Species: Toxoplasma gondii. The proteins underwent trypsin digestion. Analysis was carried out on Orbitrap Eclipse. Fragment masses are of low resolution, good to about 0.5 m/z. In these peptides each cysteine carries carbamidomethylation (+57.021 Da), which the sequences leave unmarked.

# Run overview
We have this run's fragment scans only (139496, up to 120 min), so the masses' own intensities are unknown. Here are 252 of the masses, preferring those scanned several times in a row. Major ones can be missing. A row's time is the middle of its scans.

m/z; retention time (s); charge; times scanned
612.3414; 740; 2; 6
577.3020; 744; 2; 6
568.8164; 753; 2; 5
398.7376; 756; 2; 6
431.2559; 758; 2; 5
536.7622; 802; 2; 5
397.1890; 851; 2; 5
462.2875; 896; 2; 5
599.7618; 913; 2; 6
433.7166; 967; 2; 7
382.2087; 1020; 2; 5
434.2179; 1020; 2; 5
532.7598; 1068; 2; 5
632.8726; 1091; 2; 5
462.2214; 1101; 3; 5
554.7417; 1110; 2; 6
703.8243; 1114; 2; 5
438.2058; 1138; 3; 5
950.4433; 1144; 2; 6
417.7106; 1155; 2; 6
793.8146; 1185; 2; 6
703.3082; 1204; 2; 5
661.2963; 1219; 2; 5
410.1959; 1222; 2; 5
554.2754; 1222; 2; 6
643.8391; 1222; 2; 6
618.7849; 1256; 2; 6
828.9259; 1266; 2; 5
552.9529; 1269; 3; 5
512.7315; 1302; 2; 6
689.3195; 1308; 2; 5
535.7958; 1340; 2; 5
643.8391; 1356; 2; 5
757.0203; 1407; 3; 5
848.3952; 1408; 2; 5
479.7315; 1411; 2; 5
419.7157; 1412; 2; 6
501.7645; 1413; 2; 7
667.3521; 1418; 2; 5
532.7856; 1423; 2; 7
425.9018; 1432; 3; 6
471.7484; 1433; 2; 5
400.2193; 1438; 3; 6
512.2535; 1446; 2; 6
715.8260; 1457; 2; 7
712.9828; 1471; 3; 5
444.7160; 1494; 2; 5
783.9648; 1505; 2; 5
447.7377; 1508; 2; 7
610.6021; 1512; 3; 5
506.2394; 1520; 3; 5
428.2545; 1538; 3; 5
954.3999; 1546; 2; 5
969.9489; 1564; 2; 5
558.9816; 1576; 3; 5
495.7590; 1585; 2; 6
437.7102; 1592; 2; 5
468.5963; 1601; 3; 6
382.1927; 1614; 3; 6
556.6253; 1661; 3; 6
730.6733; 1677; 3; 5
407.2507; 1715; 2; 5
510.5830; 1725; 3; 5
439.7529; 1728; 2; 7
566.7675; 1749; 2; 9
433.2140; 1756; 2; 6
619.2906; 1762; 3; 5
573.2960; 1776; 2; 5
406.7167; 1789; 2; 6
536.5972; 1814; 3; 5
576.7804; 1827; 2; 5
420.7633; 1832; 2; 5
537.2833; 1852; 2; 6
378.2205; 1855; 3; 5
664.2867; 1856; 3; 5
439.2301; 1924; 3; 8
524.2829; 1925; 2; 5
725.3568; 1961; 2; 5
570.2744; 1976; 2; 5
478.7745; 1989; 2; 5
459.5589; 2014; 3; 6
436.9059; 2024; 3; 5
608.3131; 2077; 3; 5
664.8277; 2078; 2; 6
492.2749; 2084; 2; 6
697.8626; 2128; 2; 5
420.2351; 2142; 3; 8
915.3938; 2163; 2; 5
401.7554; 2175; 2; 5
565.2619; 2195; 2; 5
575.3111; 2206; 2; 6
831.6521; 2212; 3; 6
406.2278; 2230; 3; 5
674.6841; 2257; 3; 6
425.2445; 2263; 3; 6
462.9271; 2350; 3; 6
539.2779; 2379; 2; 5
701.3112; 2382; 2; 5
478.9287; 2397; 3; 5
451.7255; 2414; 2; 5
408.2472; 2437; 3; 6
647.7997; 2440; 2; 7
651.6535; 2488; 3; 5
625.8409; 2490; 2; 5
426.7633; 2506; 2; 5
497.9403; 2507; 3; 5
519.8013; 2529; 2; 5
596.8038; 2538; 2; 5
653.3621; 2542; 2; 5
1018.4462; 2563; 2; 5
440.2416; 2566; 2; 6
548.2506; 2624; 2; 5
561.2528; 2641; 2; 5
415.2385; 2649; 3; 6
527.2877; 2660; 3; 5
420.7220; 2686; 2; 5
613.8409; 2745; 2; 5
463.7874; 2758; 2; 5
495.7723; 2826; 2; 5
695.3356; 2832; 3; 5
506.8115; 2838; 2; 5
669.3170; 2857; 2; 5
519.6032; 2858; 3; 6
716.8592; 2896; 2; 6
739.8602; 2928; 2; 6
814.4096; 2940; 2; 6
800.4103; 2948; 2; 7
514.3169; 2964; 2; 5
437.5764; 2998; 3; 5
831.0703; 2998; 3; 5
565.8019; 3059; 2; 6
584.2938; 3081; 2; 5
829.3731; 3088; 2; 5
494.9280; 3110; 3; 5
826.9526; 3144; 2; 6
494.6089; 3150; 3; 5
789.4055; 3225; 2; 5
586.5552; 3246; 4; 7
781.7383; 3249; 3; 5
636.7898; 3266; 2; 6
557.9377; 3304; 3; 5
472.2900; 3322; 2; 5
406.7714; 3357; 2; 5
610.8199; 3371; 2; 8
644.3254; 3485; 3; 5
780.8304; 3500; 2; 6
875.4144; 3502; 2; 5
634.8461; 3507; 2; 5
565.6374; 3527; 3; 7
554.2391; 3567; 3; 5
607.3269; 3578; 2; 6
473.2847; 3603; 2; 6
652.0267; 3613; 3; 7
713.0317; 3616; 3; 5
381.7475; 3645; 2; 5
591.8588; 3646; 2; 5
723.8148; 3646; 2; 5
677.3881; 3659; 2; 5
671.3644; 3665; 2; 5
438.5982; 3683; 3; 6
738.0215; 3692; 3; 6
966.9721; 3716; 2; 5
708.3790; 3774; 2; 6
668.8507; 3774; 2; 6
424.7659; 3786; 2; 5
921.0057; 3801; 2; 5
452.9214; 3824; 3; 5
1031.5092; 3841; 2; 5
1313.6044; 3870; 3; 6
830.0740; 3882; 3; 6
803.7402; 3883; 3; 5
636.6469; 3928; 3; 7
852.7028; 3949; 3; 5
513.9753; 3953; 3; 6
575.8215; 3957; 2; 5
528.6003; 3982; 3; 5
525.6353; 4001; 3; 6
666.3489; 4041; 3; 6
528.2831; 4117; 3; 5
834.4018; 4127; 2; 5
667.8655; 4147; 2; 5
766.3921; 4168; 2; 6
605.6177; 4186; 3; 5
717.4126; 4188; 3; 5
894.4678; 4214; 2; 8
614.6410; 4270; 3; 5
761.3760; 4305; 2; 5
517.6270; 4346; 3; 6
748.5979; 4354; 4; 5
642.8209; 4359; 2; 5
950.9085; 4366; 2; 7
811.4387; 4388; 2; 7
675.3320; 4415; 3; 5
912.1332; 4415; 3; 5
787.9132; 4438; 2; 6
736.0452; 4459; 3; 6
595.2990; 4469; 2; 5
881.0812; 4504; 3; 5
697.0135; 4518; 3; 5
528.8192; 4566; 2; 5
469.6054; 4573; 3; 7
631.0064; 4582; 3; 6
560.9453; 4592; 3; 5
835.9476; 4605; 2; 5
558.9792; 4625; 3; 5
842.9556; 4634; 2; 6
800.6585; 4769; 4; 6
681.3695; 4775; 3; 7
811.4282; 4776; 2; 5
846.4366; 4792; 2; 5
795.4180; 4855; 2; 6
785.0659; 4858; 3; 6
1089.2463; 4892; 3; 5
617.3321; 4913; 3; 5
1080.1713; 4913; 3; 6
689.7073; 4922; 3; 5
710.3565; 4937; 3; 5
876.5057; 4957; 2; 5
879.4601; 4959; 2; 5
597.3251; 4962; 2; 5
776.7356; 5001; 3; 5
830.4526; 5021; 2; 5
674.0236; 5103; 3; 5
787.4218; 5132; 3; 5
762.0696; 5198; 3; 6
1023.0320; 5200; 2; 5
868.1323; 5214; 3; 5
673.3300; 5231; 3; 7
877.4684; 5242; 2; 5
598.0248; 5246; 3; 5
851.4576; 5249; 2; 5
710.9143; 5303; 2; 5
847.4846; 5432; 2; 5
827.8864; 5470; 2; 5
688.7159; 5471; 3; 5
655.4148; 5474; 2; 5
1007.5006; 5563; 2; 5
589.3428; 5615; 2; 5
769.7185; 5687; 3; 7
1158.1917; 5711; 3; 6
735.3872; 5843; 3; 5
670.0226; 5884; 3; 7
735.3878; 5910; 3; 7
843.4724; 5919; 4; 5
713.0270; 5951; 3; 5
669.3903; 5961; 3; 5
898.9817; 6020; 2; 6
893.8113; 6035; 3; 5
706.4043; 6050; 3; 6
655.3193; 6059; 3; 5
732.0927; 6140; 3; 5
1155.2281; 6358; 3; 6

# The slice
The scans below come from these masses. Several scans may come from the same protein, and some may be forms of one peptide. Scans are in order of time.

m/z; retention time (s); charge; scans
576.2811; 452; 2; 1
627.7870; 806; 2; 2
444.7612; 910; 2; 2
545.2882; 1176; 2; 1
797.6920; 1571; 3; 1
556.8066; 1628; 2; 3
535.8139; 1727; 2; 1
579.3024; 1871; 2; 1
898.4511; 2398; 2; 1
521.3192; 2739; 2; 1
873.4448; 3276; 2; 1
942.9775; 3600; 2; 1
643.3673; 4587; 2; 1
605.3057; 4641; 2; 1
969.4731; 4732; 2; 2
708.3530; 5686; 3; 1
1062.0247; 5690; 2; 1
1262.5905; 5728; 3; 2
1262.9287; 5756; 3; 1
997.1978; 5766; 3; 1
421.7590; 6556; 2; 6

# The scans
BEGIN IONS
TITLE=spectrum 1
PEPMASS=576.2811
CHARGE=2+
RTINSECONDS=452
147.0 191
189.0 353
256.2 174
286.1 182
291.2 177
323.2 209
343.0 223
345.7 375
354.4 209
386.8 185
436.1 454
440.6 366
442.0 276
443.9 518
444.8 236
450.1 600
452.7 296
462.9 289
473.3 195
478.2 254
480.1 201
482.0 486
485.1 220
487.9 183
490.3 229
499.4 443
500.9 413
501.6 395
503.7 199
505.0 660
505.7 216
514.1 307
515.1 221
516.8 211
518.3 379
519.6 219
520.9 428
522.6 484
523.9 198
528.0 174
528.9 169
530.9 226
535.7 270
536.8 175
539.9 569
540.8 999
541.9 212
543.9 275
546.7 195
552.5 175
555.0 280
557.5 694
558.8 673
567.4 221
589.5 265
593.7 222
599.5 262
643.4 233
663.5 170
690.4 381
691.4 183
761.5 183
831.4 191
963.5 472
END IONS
Fragment assignments: y1 +K = 147.0, y3 +SG = 291.2, y5 +QV = 518.3, y6 +A = 589.5, y7 +T = 690.4, y7²⁺ = 345.7, y8 +A = 761.5, y10 +DS = 963.5, b2 +ST = 189.0, y9-NH3 = 831.4, b3-H2O = 286.1, precursor-H2O²⁺ = 567.4, y7 13C = 691.4
Peptide matches:
1. STDSATAQVSGK	99%
Protein: Eukaryotic translation initiation factor 2A (TGME49_204160, S8GDZ2)

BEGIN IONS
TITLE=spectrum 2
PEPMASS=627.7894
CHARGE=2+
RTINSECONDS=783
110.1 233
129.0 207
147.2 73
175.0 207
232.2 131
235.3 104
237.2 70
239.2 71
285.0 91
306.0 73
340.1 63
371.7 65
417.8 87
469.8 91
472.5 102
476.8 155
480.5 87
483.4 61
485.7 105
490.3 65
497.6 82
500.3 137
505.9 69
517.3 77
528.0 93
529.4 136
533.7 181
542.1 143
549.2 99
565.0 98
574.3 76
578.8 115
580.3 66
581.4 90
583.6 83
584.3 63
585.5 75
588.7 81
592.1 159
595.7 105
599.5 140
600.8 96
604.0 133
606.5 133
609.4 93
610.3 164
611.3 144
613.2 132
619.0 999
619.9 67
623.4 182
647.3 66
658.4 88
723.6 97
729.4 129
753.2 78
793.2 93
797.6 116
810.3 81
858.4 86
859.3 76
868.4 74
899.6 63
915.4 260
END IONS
Fragment assignments: y1 +R = 175.0, y2 +G = 232.2, y5 +APE = 529.4, y7 +EA = 729.4, y8 +E = 858.4, y9 +G = 915.4, y12²⁺ +PGQ = 599.5, b4 = 340.1, b9 = 797.6, precursor-H2O²⁺ = 619.0
Peptide matches:
1. GPGQGEEAAPEGR	99%
Protein: Eukaryotic translation initiation factor 2A (TGME49_204160, S8GDZ2)

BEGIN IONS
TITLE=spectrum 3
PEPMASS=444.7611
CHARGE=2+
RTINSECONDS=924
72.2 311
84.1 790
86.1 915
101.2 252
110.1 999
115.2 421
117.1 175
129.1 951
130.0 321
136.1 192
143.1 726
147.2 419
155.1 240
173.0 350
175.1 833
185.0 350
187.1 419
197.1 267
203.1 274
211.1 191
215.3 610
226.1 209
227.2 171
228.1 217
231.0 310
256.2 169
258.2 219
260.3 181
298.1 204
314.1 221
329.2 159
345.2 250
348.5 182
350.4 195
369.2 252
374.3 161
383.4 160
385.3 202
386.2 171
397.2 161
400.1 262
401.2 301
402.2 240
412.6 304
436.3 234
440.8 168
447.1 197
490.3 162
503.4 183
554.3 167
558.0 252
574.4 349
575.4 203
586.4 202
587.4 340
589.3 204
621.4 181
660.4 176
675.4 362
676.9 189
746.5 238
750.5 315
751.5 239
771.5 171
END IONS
Fragment assignments: y1 +K = 147.2, y5 = 503.4, y6 +A = 574.4, y7 +T = 675.4, y8 +A = 746.5, b2 +AA = 143.1, y1-H2O = 129.1, y4-NH3 = 385.3, a2 = 115.2, immonium L/I = 86.1
Peptide matches:
1. AAATATALAK	98%
Protein: RNA helicase (TGME49_312280, A0A125YKC6)

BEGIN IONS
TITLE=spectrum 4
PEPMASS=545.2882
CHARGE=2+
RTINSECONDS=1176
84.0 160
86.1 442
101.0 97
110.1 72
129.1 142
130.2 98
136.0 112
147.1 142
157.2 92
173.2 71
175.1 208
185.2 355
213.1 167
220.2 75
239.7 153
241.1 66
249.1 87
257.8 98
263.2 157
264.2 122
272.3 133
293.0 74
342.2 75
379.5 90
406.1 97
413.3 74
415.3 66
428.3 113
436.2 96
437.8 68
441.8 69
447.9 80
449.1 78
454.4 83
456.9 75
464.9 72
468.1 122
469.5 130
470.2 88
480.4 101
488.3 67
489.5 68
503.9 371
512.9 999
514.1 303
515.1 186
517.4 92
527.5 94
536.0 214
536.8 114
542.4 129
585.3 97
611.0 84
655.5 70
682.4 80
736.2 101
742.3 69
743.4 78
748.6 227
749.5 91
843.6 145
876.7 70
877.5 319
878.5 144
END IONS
Fragment assignments: y1 +R = 175.1, y4²⁺ +PQN = 257.8, y5 +A = 585.3, y6 +Y = 748.6, y7 +E = 877.5, b2 +IV = 213.1, b3 +E = 342.2, y1-H2O = 157.2, b6-H2O = 655.5, a2 = 185.2, immonium Y = 136.0, y6 13C = 749.5, y7 13C = 878.5
Peptide matches:
1. IVEYAPQNR	85%
2. other	15%
Protein: Uncharacterized protein (TGME49_205390, A0A125YVT7)

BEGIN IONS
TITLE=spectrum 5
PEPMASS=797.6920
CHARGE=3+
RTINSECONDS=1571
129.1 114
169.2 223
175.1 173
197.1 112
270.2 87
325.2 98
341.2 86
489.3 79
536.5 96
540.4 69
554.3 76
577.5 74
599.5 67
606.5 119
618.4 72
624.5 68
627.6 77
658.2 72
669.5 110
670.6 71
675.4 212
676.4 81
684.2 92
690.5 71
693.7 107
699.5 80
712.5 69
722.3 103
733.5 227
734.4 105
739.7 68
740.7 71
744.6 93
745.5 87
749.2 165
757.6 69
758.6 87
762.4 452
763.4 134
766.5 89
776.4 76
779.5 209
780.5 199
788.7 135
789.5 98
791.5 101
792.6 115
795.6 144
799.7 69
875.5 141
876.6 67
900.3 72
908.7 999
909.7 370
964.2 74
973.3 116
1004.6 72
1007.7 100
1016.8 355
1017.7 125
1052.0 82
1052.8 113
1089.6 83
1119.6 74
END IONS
Fragment assignments: y1 +R = 175.1, y8²⁺ = 536.5, y11²⁺ +QQD = 722.3, y12²⁺ +F = 795.6, y14²⁺ +PE = 908.7, y15²⁺ +E = 973.3, y16²⁺ +S = 1016.8, y17²⁺ +A = 1052.0, b14²⁺ = 788.7, y15-H2O²⁺ = 964.2, y16-H2O²⁺ = 1007.7, b2-H2O = 169.2, b3-H2O = 270.2, b4-H2O = 341.2, precursor-H2O³⁺ = 791.5
Peptide matches:
1. EGTASEPEFQQDEQQEPERR isolated at M+1	85%
2. other	15%
Protein: Uncharacterized protein (TGME49_205390, A0A125YVT7)

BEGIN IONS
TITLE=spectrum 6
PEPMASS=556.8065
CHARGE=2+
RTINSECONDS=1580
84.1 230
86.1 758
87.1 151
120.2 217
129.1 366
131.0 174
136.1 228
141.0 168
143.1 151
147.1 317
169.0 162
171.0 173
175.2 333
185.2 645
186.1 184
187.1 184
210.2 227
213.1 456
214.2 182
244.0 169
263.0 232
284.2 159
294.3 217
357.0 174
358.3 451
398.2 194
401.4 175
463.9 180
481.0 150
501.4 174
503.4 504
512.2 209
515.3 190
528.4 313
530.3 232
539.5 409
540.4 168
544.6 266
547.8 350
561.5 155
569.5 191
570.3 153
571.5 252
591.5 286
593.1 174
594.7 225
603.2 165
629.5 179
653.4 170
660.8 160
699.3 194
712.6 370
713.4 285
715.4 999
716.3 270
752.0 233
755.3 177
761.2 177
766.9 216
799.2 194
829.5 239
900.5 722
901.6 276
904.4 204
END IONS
Fragment assignments: y1 +R = 175.2, y5 = 503.4, y7 +PD = 715.4, y7²⁺ = 358.3, y8 +N = 829.5, y9 +A = 900.5, b2 +IV = 213.1, b3 +A = 284.2, b4 +N = 398.2, a2 = 185.2, precursor-H2O²⁺ = 547.8, y7 13C = 716.3, y9 13C = 901.6
Peptide matches:
1. IVANPDGSLAR	98%
Protein: RNA helicase (TGME49_312280, A0A125YKC6)

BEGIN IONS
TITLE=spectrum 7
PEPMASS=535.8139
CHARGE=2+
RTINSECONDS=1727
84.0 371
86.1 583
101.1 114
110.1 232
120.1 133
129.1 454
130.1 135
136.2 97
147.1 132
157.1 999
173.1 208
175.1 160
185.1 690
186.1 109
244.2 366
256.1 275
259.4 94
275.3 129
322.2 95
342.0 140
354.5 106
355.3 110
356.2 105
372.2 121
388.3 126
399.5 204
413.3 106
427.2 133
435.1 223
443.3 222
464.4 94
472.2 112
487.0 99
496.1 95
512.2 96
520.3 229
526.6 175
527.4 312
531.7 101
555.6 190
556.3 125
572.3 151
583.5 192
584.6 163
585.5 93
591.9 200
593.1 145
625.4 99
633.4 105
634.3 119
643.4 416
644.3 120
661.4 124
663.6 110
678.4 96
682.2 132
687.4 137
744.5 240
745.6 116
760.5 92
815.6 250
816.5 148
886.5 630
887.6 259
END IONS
Fragment assignments: y1 +K = 147.1, y2 +P = 244.2, y3 +Q = 372.2, y4 +A = 443.3, y5 +L = 556.3, y6 +S = 643.4, y6²⁺ = 322.2, y7 +T = 744.5, y8 +A = 815.6, y9 +A = 886.5, b2 +AL = 185.1, b3 +A = 256.1, y1-H2O = 129.1, y6-H2O = 625.4, a2 = 157.1, immonium L/I = 86.1, y6 13C = 644.3, y7 13C = 745.6, y8 13C = 816.5, y9 13C = 887.6
Peptide matches:
1. ALAATSLAQPK	99%
Protein: Eukaryotic translation initiation factor 2A (TGME49_204160, S8GDZ2)

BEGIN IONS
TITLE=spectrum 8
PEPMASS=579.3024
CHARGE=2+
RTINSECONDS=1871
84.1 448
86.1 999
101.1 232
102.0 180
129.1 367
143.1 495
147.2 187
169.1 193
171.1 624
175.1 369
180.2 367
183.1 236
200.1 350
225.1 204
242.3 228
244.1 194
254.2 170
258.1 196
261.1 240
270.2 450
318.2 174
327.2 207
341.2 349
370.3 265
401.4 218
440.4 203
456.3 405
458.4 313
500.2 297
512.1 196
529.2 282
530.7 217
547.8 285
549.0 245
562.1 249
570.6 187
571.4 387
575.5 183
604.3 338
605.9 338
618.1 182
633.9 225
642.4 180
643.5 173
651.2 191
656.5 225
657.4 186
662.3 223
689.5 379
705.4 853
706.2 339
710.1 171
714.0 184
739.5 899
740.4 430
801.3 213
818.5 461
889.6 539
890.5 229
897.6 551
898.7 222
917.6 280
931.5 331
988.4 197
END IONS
Fragment assignments: y1 +R = 175.1, y4 +IPA = 456.3, y5 +D = 571.4, y6 +A = 642.4, y7 +P = 739.5, y7²⁺ = 370.3, y9 +GT = 897.6, b2 +LM(ox) = 261.1, b3 +G = 318.2, precursor-H2O²⁺ = 570.6, y7 13C = 740.4, y9 13C = 898.7
Peptide matches:
1. LM(ox)GTPADIPAR	95%
Protein: Transmembrane protein (TGRH88_071510, A0A7J6K4G9)

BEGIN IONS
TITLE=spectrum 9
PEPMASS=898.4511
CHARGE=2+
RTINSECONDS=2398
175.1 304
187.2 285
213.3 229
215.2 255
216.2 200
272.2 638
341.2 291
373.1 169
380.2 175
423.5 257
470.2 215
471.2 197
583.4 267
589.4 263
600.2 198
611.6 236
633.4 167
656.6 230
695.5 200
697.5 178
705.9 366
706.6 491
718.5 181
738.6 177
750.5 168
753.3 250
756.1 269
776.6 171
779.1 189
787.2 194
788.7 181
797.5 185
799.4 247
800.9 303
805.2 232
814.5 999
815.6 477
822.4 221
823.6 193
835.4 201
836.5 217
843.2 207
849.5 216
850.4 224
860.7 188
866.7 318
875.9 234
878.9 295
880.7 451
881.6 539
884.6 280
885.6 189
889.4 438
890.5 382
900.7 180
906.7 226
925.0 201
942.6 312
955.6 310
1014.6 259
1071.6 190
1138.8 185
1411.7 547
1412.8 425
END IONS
Fragment assignments: y1 +R = 175.1, y6 = 589.4, y8 +PQ = 814.5, y9 +Q = 942.6, y10 +E = 1071.6, y13 +PEN = 1411.7, y13²⁺ = 706.6, b2 +TL = 215.2, b3 +G = 272.2, b8-H2O = 836.5, a2 = 187.2, a6 = 583.4, a7 = 697.5, precursor-H2O²⁺ = 889.4, y8 13C = 815.6, y13 13C = 1412.8
Peptide matches:
1. TLGLPENEQPQSAQAGR	99%
Protein: Eukaryotic translation initiation factor 2A (TGME49_204160, S8GDZ2)

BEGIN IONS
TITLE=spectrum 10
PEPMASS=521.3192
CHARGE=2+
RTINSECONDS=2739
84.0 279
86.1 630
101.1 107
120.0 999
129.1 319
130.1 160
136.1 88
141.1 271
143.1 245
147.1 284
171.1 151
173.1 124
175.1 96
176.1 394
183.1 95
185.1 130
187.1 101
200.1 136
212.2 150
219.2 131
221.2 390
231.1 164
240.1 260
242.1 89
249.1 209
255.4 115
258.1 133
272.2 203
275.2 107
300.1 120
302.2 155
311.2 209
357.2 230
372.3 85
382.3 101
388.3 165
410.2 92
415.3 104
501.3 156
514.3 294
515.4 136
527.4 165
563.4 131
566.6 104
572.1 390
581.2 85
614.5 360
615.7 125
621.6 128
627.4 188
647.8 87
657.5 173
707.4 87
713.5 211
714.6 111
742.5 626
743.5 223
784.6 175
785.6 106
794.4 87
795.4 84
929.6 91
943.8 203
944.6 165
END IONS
Fragment assignments: y1 +K = 147.1, y2 +Q = 275.2, y3 +L = 388.3, y4 +L = 501.3, y5 +L = 614.5, y6 +V = 713.5, y6²⁺ = 357.2, y7 +A = 784.6, b2 +EQ = 258.1, y1-H2O = 129.1, b2-H2O = 240.1, b3-H2O = 311.2, b4-H2O = 410.2, immonium L/I = 86.1, y6 13C = 714.6, y7 13C = 785.6
Peptide matches:
1. EQAVLLLQK	99%
Protein: Eukaryotic translation initiation factor 2A (TGME49_204160, S8GDZ2)

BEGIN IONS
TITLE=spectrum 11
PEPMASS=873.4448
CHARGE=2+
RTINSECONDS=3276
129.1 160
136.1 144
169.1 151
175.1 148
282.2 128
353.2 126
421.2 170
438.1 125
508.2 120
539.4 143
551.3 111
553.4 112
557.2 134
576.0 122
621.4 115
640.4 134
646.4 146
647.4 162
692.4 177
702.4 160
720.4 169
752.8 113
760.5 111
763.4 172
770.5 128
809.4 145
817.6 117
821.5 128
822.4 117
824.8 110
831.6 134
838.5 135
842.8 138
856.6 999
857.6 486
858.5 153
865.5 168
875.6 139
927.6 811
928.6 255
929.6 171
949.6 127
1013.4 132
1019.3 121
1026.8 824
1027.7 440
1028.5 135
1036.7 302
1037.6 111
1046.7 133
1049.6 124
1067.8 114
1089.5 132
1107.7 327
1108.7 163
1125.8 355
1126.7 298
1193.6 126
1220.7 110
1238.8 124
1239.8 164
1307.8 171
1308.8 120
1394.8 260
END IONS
Fragment assignments: y1 +R = 175.1, y6 = 646.4, y8 +PI = 856.6, y9 +A = 927.6, y10 +V = 1026.8, y11 +V = 1125.8, y12 +L = 1238.8, b4 = 421.2, b5 +S = 508.2, b6 +L = 621.4, b7 +V = 720.4, y8-H2O = 838.5, y11-H2O = 1107.7, y13-H2O = 1307.8, b7-H2O = 702.4, a7 = 692.4, y8 13C = 857.6, y9 13C = 928.6, y10 13C = 1027.7, y11 13C = 1126.7, y13-H2O 13C = 1308.8
Peptide matches:
1. TGM(ox)DSLVVAPISQANAR	99%
Protein: RNA helicase (TGME49_312280, A0A125YKC6)

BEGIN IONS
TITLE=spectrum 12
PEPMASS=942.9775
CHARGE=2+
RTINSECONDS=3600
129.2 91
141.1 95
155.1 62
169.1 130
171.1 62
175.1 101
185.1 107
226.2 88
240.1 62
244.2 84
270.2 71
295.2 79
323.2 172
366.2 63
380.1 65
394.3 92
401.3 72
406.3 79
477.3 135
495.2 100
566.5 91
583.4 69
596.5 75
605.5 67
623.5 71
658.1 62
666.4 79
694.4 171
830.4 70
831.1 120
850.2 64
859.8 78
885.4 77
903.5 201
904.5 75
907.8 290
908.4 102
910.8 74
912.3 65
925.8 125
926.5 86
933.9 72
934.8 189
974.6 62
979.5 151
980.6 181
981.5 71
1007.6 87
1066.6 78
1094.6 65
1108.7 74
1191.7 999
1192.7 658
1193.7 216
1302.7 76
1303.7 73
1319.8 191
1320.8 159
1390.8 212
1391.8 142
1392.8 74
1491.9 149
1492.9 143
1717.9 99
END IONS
Fragment assignments: y1 +R = 175.1, y3 +LL = 401.3, y8 = 1007.6, y9 +S = 1094.6, y10 +P = 1191.7, y10²⁺ = 596.5, y11 +Q = 1319.8, y12 +A = 1390.8, y13 +T = 1491.9, y15²⁺ +PA = 830.4, y17²⁺ +PG = 907.8, b2 +AP = 169.1, b3 +G = 226.2, b4 +P = 323.2, b5 +A = 394.3, b6 +T = 495.2, b7 +A = 566.5, b8 +Q = 694.4, y2-H2O = 270.2, y11-NH3 = 1302.7, b6-H2O = 477.3, a2 = 141.1, a4 = 295.2, a5 = 366.2, a8 = 666.4, precursor-NH3²⁺ = 934.8, y10 13C = 1192.7, y11-NH3 13C = 1303.7, y11 13C = 1320.8, y12 13C = 1391.8, y13 13C = 1492.9
Peptide matches:
1. APGPATAQPSGQYEELLR	99%
Protein: Eukaryotic translation initiation factor 2A (TGME49_204160, S8GDZ2)

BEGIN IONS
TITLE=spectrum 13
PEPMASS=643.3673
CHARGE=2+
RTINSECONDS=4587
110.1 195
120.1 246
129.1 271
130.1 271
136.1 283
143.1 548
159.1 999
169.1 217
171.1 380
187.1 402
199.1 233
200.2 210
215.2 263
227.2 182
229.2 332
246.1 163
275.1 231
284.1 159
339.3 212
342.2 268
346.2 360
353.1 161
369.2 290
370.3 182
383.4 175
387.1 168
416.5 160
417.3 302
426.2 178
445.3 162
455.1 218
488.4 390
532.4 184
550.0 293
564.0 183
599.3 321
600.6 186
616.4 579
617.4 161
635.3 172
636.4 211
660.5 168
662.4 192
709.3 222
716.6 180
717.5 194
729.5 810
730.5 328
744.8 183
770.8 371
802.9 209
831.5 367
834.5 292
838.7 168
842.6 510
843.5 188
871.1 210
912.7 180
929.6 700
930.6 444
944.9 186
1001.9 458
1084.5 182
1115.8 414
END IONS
Fragment assignments: y2 +QK = 275.1, y3 +A = 346.2, y4 +A = 417.3, y5 +A = 488.4, y6 +Q = 616.4, y7 +L = 729.5, y8 +L = 842.6, y9 +S = 929.6, y10 +W = 1115.8, b2 +AV = 171.1, b3-H2O = 339.3, b4-H2O = 426.2, a2 = 143.1, immonium W = 159.1, y6 13C = 617.4, y7 13C = 730.5, y8 13C = 843.5, y9 13C = 930.6
Peptide matches:
1. AVWSLLQAAAQK	99%
Protein: Eukaryotic translation initiation factor 2A (TGME49_204160, S8GDZ2)

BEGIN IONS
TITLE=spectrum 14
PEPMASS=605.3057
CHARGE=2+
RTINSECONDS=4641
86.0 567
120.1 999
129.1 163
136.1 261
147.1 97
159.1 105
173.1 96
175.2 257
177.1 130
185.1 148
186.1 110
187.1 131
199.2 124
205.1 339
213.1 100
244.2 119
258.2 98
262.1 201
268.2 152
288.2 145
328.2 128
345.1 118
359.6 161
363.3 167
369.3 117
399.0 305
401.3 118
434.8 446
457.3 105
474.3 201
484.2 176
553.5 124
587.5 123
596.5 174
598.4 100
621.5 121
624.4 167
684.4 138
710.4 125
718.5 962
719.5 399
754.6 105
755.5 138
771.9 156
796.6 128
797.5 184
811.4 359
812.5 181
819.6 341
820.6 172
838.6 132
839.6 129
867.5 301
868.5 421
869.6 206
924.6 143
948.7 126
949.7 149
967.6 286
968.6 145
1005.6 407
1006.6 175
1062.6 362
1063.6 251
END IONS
Fragment assignments: y1 +R = 175.2, y2 +L = 288.2, y4 +FW = 621.5, y5 +P = 718.5, y6 +T = 819.6, y7 +E = 948.7, y8 +G = 1005.6, y9 +G = 1062.6, b2 +FG = 205.1, b3 +G = 262.1, y3-NH3 = 457.3, b2-H2O = 187.1, b3-H2O = 244.2, a2 = 177.1, a4 = 363.3, y3 or b5-H2O = 474.3, precursor-H2O²⁺ = 596.5, immonium L/I = 86.0, immonium W = 159.1, y5 13C = 719.5, y6 13C = 820.6, y8 13C = 1006.6, y9 13C = 1063.6
Peptide matches:
1. FGGETPFWLR	99%
Protein: Transmembrane protein (TGRH88_071510, A0A7J6K4G9)

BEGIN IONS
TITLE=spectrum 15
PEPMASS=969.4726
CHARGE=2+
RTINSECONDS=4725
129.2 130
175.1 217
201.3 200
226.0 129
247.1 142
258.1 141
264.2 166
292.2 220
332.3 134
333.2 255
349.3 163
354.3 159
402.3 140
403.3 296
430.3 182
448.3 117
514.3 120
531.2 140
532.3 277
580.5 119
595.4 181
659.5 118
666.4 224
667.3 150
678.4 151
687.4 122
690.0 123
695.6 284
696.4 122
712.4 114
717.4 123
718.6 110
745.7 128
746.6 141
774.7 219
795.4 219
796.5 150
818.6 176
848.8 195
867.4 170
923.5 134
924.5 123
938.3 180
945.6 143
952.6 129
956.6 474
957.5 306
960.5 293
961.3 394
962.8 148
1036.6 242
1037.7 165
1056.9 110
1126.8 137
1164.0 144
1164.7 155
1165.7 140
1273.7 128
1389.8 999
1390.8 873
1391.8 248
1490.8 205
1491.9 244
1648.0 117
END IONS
Fragment assignments: y1 +R = 175.1, y3 +SA = 333.2, y5 +FD = 595.4, y6 +A = 666.4, y7 +E = 795.4, y8 +Q = 923.5, y9 +L = 1036.6, y10 +Q = 1164.7, y12 +PQ = 1389.8, y12²⁺ = 695.6, b2 +QY = 292.2, b3 +G = 349.3, b3-NH3 = 332.3, b5-NH3 = 532.3, a2 = 264.2, b4-H2O or y4-H2O = 430.3, y4 or b4 = 448.3, y13 or b13 = 1490.8, precursor-H2O²⁺ = 960.5, y9 13C = 1037.7, y10 13C = 1165.7, y12 13C = 1390.8
Peptide matches:
1. QYGVTPQQLQEAFDSAR	99%
Protein: Transmembrane protein (TGRH88_071510, A0A7J6K4G9)

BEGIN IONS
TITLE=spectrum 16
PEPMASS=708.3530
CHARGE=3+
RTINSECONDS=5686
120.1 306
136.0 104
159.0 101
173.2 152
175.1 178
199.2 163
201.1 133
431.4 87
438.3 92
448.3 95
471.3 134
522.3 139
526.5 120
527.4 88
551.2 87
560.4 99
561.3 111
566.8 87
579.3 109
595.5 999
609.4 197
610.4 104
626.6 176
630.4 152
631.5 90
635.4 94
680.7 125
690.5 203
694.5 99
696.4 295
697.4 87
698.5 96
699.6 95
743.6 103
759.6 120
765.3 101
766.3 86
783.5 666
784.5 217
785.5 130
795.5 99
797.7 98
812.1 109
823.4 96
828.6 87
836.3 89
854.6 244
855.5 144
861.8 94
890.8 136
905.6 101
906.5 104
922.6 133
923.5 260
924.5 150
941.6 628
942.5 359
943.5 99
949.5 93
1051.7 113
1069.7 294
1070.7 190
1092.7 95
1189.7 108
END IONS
Fragment assignments: y1 +R = 175.1, y4 +SLF = 522.3, y5 +S = 609.4, y6 +S = 696.4, y7 +S = 783.5, y9 +SA = 941.6, y10 +Q = 1069.7, b2 +LS = 201.1, b6 = 579.3, b6-H2O = 561.3, a2 or b4²⁺ = 173.2, y9²⁺ or b9²⁺ = 471.3, b12-H2O²⁺ or y12-H2O²⁺ = 626.6, y12²⁺ or b12²⁺ = 635.4, y8 or b8 = 854.6, b9-H2O or y9-H2O = 923.5, immonium F = 120.1, y5 13C = 610.4, y6 13C = 697.4, y7 13C = 784.5, y9 13C = 942.5, y10 13C = 1070.7
Peptide matches:
1. LSGSSFFQSLQSASSSSLFR	99%
Protein: Eukaryotic translation initiation factor 2A (TGME49_204160, S8GDZ2)

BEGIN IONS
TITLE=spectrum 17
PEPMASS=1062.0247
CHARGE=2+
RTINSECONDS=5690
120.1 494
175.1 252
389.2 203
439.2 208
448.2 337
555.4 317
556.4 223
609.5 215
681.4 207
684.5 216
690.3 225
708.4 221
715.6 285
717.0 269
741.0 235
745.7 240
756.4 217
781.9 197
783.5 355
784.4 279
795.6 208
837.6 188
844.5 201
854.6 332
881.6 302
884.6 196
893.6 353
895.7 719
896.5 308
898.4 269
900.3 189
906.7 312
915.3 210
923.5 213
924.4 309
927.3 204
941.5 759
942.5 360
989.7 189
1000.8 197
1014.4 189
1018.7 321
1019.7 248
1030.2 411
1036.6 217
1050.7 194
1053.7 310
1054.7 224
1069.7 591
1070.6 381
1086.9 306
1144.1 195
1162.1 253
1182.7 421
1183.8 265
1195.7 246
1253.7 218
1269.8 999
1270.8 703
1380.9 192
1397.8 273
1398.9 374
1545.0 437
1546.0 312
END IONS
Same neutral mass as scan 16, in a different charge state and at about the same time. Recurring here: that scan's y1, y5, y7 and y10.
Fragment assignments: y1 +R = 175.1, y5 = 609.5, y7 +SS = 783.5, y10 +QSA = 1069.7, y12 +SL = 1269.8, y13 +Q = 1397.8, y14 +F = 1545.0, b7-H2O = 708.4, b9-H2O = 923.5, b10-H2O = 1036.6, y8 or b8 = 854.6, y9 or b9 = 941.5, y11 or b11 = 1182.7, immonium F = 120.1, y10 13C = 1070.6, y12 13C = 1270.8, y14 13C = 1546.0
Peptide matches:
1. LSGSSFFQSLQSASSSSLFR	99%
Protein: Eukaryotic translation initiation factor 2A (TGME49_204160, S8GDZ2)

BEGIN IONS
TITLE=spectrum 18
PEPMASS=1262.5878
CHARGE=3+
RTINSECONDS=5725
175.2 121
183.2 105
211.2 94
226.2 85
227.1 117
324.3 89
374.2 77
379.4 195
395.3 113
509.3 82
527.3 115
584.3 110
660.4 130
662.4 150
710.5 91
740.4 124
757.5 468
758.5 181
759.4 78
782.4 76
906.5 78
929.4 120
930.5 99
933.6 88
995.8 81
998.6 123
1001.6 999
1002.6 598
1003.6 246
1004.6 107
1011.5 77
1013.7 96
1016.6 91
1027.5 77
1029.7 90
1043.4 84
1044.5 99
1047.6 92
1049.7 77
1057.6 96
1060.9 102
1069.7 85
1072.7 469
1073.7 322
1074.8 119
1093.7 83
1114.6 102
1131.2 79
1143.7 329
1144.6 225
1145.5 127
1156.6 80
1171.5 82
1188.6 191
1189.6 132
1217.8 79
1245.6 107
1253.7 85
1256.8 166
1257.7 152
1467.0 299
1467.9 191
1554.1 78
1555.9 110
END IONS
Fragment assignments: y1 +R = 175.2, y6 = 660.4, y7 +P = 757.5, y7²⁺ = 379.4, y9 +PF = 1001.6, y10 +A = 1072.7, y11 +A = 1143.7, y14 +PIL = 1467.0, y15 +S = 1554.1, b6 = 527.3, b9 +PTG = 782.4, b10 +F = 929.4, b11 +S = 1016.6, b13 +GD = 1188.6, y7-NH3 = 740.4, b6-H2O = 509.3, b11-H2O or y19-H2O²⁺ = 998.6, y7 13C = 758.5, y9 13C = 1002.6, y11 13C = 1144.6, b13 13C = 1189.6, y14 13C = 1467.9
Peptide matches:
1. AGGPDEPTGFSGDPQ(deam)AATDPEFSSPILAAPFPPTSAER	40%
2. other	60%
Protein: Transmembrane protein (TGRH88_071510, A0A7J6K4G9), if the peptide is right

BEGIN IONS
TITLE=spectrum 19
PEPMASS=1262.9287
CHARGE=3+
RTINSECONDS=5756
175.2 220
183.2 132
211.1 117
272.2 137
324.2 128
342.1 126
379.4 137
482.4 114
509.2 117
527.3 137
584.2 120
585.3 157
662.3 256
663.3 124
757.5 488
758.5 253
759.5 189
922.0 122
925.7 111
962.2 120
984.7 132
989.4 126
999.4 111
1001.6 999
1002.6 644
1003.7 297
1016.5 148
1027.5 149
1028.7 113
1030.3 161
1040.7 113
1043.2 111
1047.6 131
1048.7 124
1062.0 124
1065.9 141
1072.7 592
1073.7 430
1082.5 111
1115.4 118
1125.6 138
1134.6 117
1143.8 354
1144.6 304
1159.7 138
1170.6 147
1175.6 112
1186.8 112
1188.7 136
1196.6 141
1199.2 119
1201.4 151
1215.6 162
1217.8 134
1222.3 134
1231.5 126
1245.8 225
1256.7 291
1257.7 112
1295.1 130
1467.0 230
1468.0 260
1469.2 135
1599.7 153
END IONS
Fragment assignments: y1 +R = 175.2, y7 = 757.5, y7²⁺ = 379.4, y9 +PF = 1001.6, y10 +A = 1072.7, y11 +A = 1143.8, y14 +PIL = 1467.0, y23²⁺ = 1186.8, b6 = 527.3, b11 = 1016.5, b13 +GD = 1188.7, y11-H2O = 1125.6, b13-H2O = 1170.6, y7 13C = 758.5, y9 13C = 1002.6, y10 13C = 1073.7, y11 13C = 1144.6
Peptide matches:
1. AGGPDEPTGFSGDPQAATDPEFSSPILAAPFPPTSAER isolated at M+2	90%
Protein: Transmembrane protein (TGRH88_071510, A0A7J6K4G9)

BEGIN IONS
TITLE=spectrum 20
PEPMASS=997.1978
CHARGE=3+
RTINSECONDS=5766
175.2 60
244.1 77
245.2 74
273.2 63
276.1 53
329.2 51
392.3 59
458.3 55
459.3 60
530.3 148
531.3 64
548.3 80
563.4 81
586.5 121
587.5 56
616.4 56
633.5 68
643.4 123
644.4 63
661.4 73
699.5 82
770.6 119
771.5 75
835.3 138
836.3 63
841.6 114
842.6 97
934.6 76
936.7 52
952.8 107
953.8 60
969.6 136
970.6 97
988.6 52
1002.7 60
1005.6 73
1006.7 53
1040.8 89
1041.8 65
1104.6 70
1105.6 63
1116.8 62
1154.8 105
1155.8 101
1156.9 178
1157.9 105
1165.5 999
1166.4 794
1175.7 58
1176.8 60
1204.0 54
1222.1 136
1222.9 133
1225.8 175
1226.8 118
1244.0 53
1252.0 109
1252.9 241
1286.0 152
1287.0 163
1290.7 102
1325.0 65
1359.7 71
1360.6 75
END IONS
Fragment assignments: y1 +R = 175.2, y4 +VLA = 458.3, y6 +GA = 586.5, y7 +L = 699.5, y8 +A = 770.6, y9 +A = 841.6, y10 +Q = 969.6, y11 +A = 1040.8, y12 +N = 1154.8, y13 +A = 1225.8, y14 +V = 1325.0, y20²⁺ = 952.8, y24²⁺ = 1116.8, y25²⁺ +P = 1165.5, y28²⁺ +GAI = 1286.0, b4 = 273.2, b7 +FGA = 548.3, b8 +I = 661.4, b6-H2O = 459.3, b7-H2O = 530.3, b8-H2O = 643.4, a5 = 392.3, y26²⁺ or b28-H2O²⁺ = 1222.1, b7-H2O 13C = 531.3, y6 13C = 587.5, b8-H2O 13C = 644.4, y8 13C = 771.5, y10 13C = 970.6, y11 13C = 1041.8, y13 13C = 1226.8
Peptide matches:
1. GSGAFGAIPGASLHGDQAAVANAQAALGAVLAR	90%
Protein: Eukaryotic translation initiation factor 2A (TGME49_204160, S8GDZ2)

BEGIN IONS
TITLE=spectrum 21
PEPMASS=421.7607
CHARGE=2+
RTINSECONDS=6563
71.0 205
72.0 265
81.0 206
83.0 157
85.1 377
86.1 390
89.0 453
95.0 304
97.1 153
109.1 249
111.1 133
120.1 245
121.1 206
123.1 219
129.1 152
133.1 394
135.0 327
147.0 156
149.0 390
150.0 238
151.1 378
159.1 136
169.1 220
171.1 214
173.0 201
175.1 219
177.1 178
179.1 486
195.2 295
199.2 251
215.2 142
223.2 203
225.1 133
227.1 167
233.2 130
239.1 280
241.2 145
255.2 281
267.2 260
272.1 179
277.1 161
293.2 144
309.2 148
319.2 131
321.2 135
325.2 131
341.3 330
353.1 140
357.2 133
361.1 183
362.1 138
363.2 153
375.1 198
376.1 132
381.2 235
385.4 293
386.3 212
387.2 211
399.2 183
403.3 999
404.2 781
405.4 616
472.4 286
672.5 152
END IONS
Fragment assignments: no assignments
Peptide matches: no reliable match

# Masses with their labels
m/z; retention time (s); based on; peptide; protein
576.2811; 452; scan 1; STDSATAQVSGK; Eukaryotic translation initiation factor 2A (S8GDZ2)
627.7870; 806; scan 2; GPGQGEEAAPEGR; Eukaryotic translation initiation factor 2A (S8GDZ2)
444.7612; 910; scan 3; AAATATALAK; RNA helicase (A0A125YKC6)
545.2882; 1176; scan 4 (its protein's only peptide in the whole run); IVEYAPQNR; Uncharacterized protein (A0A125YVT7) (rests on one peptide)
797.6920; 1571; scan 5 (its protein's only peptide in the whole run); EGTASEPEFQQDEQQEPERR isolated at M+1; Uncharacterized protein (A0A125YVT7) (rests on one peptide)
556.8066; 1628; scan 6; IVANPDGSLAR; RNA helicase (A0A125YKC6)
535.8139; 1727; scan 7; ALAATSLAQPK; Eukaryotic translation initiation factor 2A (S8GDZ2)
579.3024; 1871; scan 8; LM(ox)GTPADIPAR; Transmembrane protein (A0A7J6K4G9)
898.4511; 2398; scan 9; TLGLPENEQPQSAQAGR; Eukaryotic translation initiation factor 2A (S8GDZ2)
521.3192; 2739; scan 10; EQAVLLLQK; Eukaryotic translation initiation factor 2A (S8GDZ2)
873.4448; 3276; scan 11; TGM(ox)DSLVVAPISQANAR; RNA helicase (A0A125YKC6)
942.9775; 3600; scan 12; APGPATAQPSGQYEELLR; Eukaryotic translation initiation factor 2A (S8GDZ2)
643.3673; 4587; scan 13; AVWSLLQAAAQK; Eukaryotic translation initiation factor 2A (S8GDZ2)
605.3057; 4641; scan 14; FGGETPFWLR; Transmembrane protein (A0A7J6K4G9)
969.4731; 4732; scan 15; QYGVTPQQLQEAFDSAR; Transmembrane protein (A0A7J6K4G9)
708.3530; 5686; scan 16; LSGSSFFQSLQSASSSSLFR; Eukaryotic translation initiation factor 2A (S8GDZ2)
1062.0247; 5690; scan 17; LSGSSFFQSLQSASSSSLFR; Eukaryotic translation initiation factor 2A (S8GDZ2)
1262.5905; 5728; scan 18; AGGPDEPTGFSGDPQ(deam)AATDPEFSSPILAAPFPPTSAER (only a guess); Transmembrane protein (A0A7J6K4G9), if the peptide is right
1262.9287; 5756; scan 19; AGGPDEPTGFSGDPQAATDPEFSSPILAAPFPPTSAER isolated at M+2; Transmembrane protein (A0A7J6K4G9)
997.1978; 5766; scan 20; GSGAFGAIPGASLHGDQAAVANAQAALGAVLAR; Eukaryotic translation initiation factor 2A (S8GDZ2)
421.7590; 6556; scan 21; no label; -

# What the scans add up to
- Scans 1, 2, 7, 9, 10, 12, 13, 16, 17 and 20: 9 peptides of Eukaryotic translation initiation factor 2A (TGME49_204160, S8GDZ2). These scans cover residues 173-183, 943-959, 1000-1019, 1085-1102, 1130-1162, 1248-1260, 1316-1327, 1443-1454 and 1505-1513 of its 1821 residues.
- Scans 3, 6 and 11: 3 peptides of RNA helicase (TGME49_312280, A0A125YKC6). These scans cover residues 451-471 and 857-873 of its 1206 residues.
- Scans 4 and 5: 2 peptides of Uncharacterized protein (TGME49_205390, A0A125YVT7). These scans cover residues 59-78 and 196-204 of its 303 residues.
- Scans 8, 14, 15 and 19: 4 peptides of Transmembrane protein (TGRH88_071510, A0A7J6K4G9). These scans cover residues 258-295, 449-458, 571-587 and 785-795 of its 850 residues. Scan 18 may belong here too.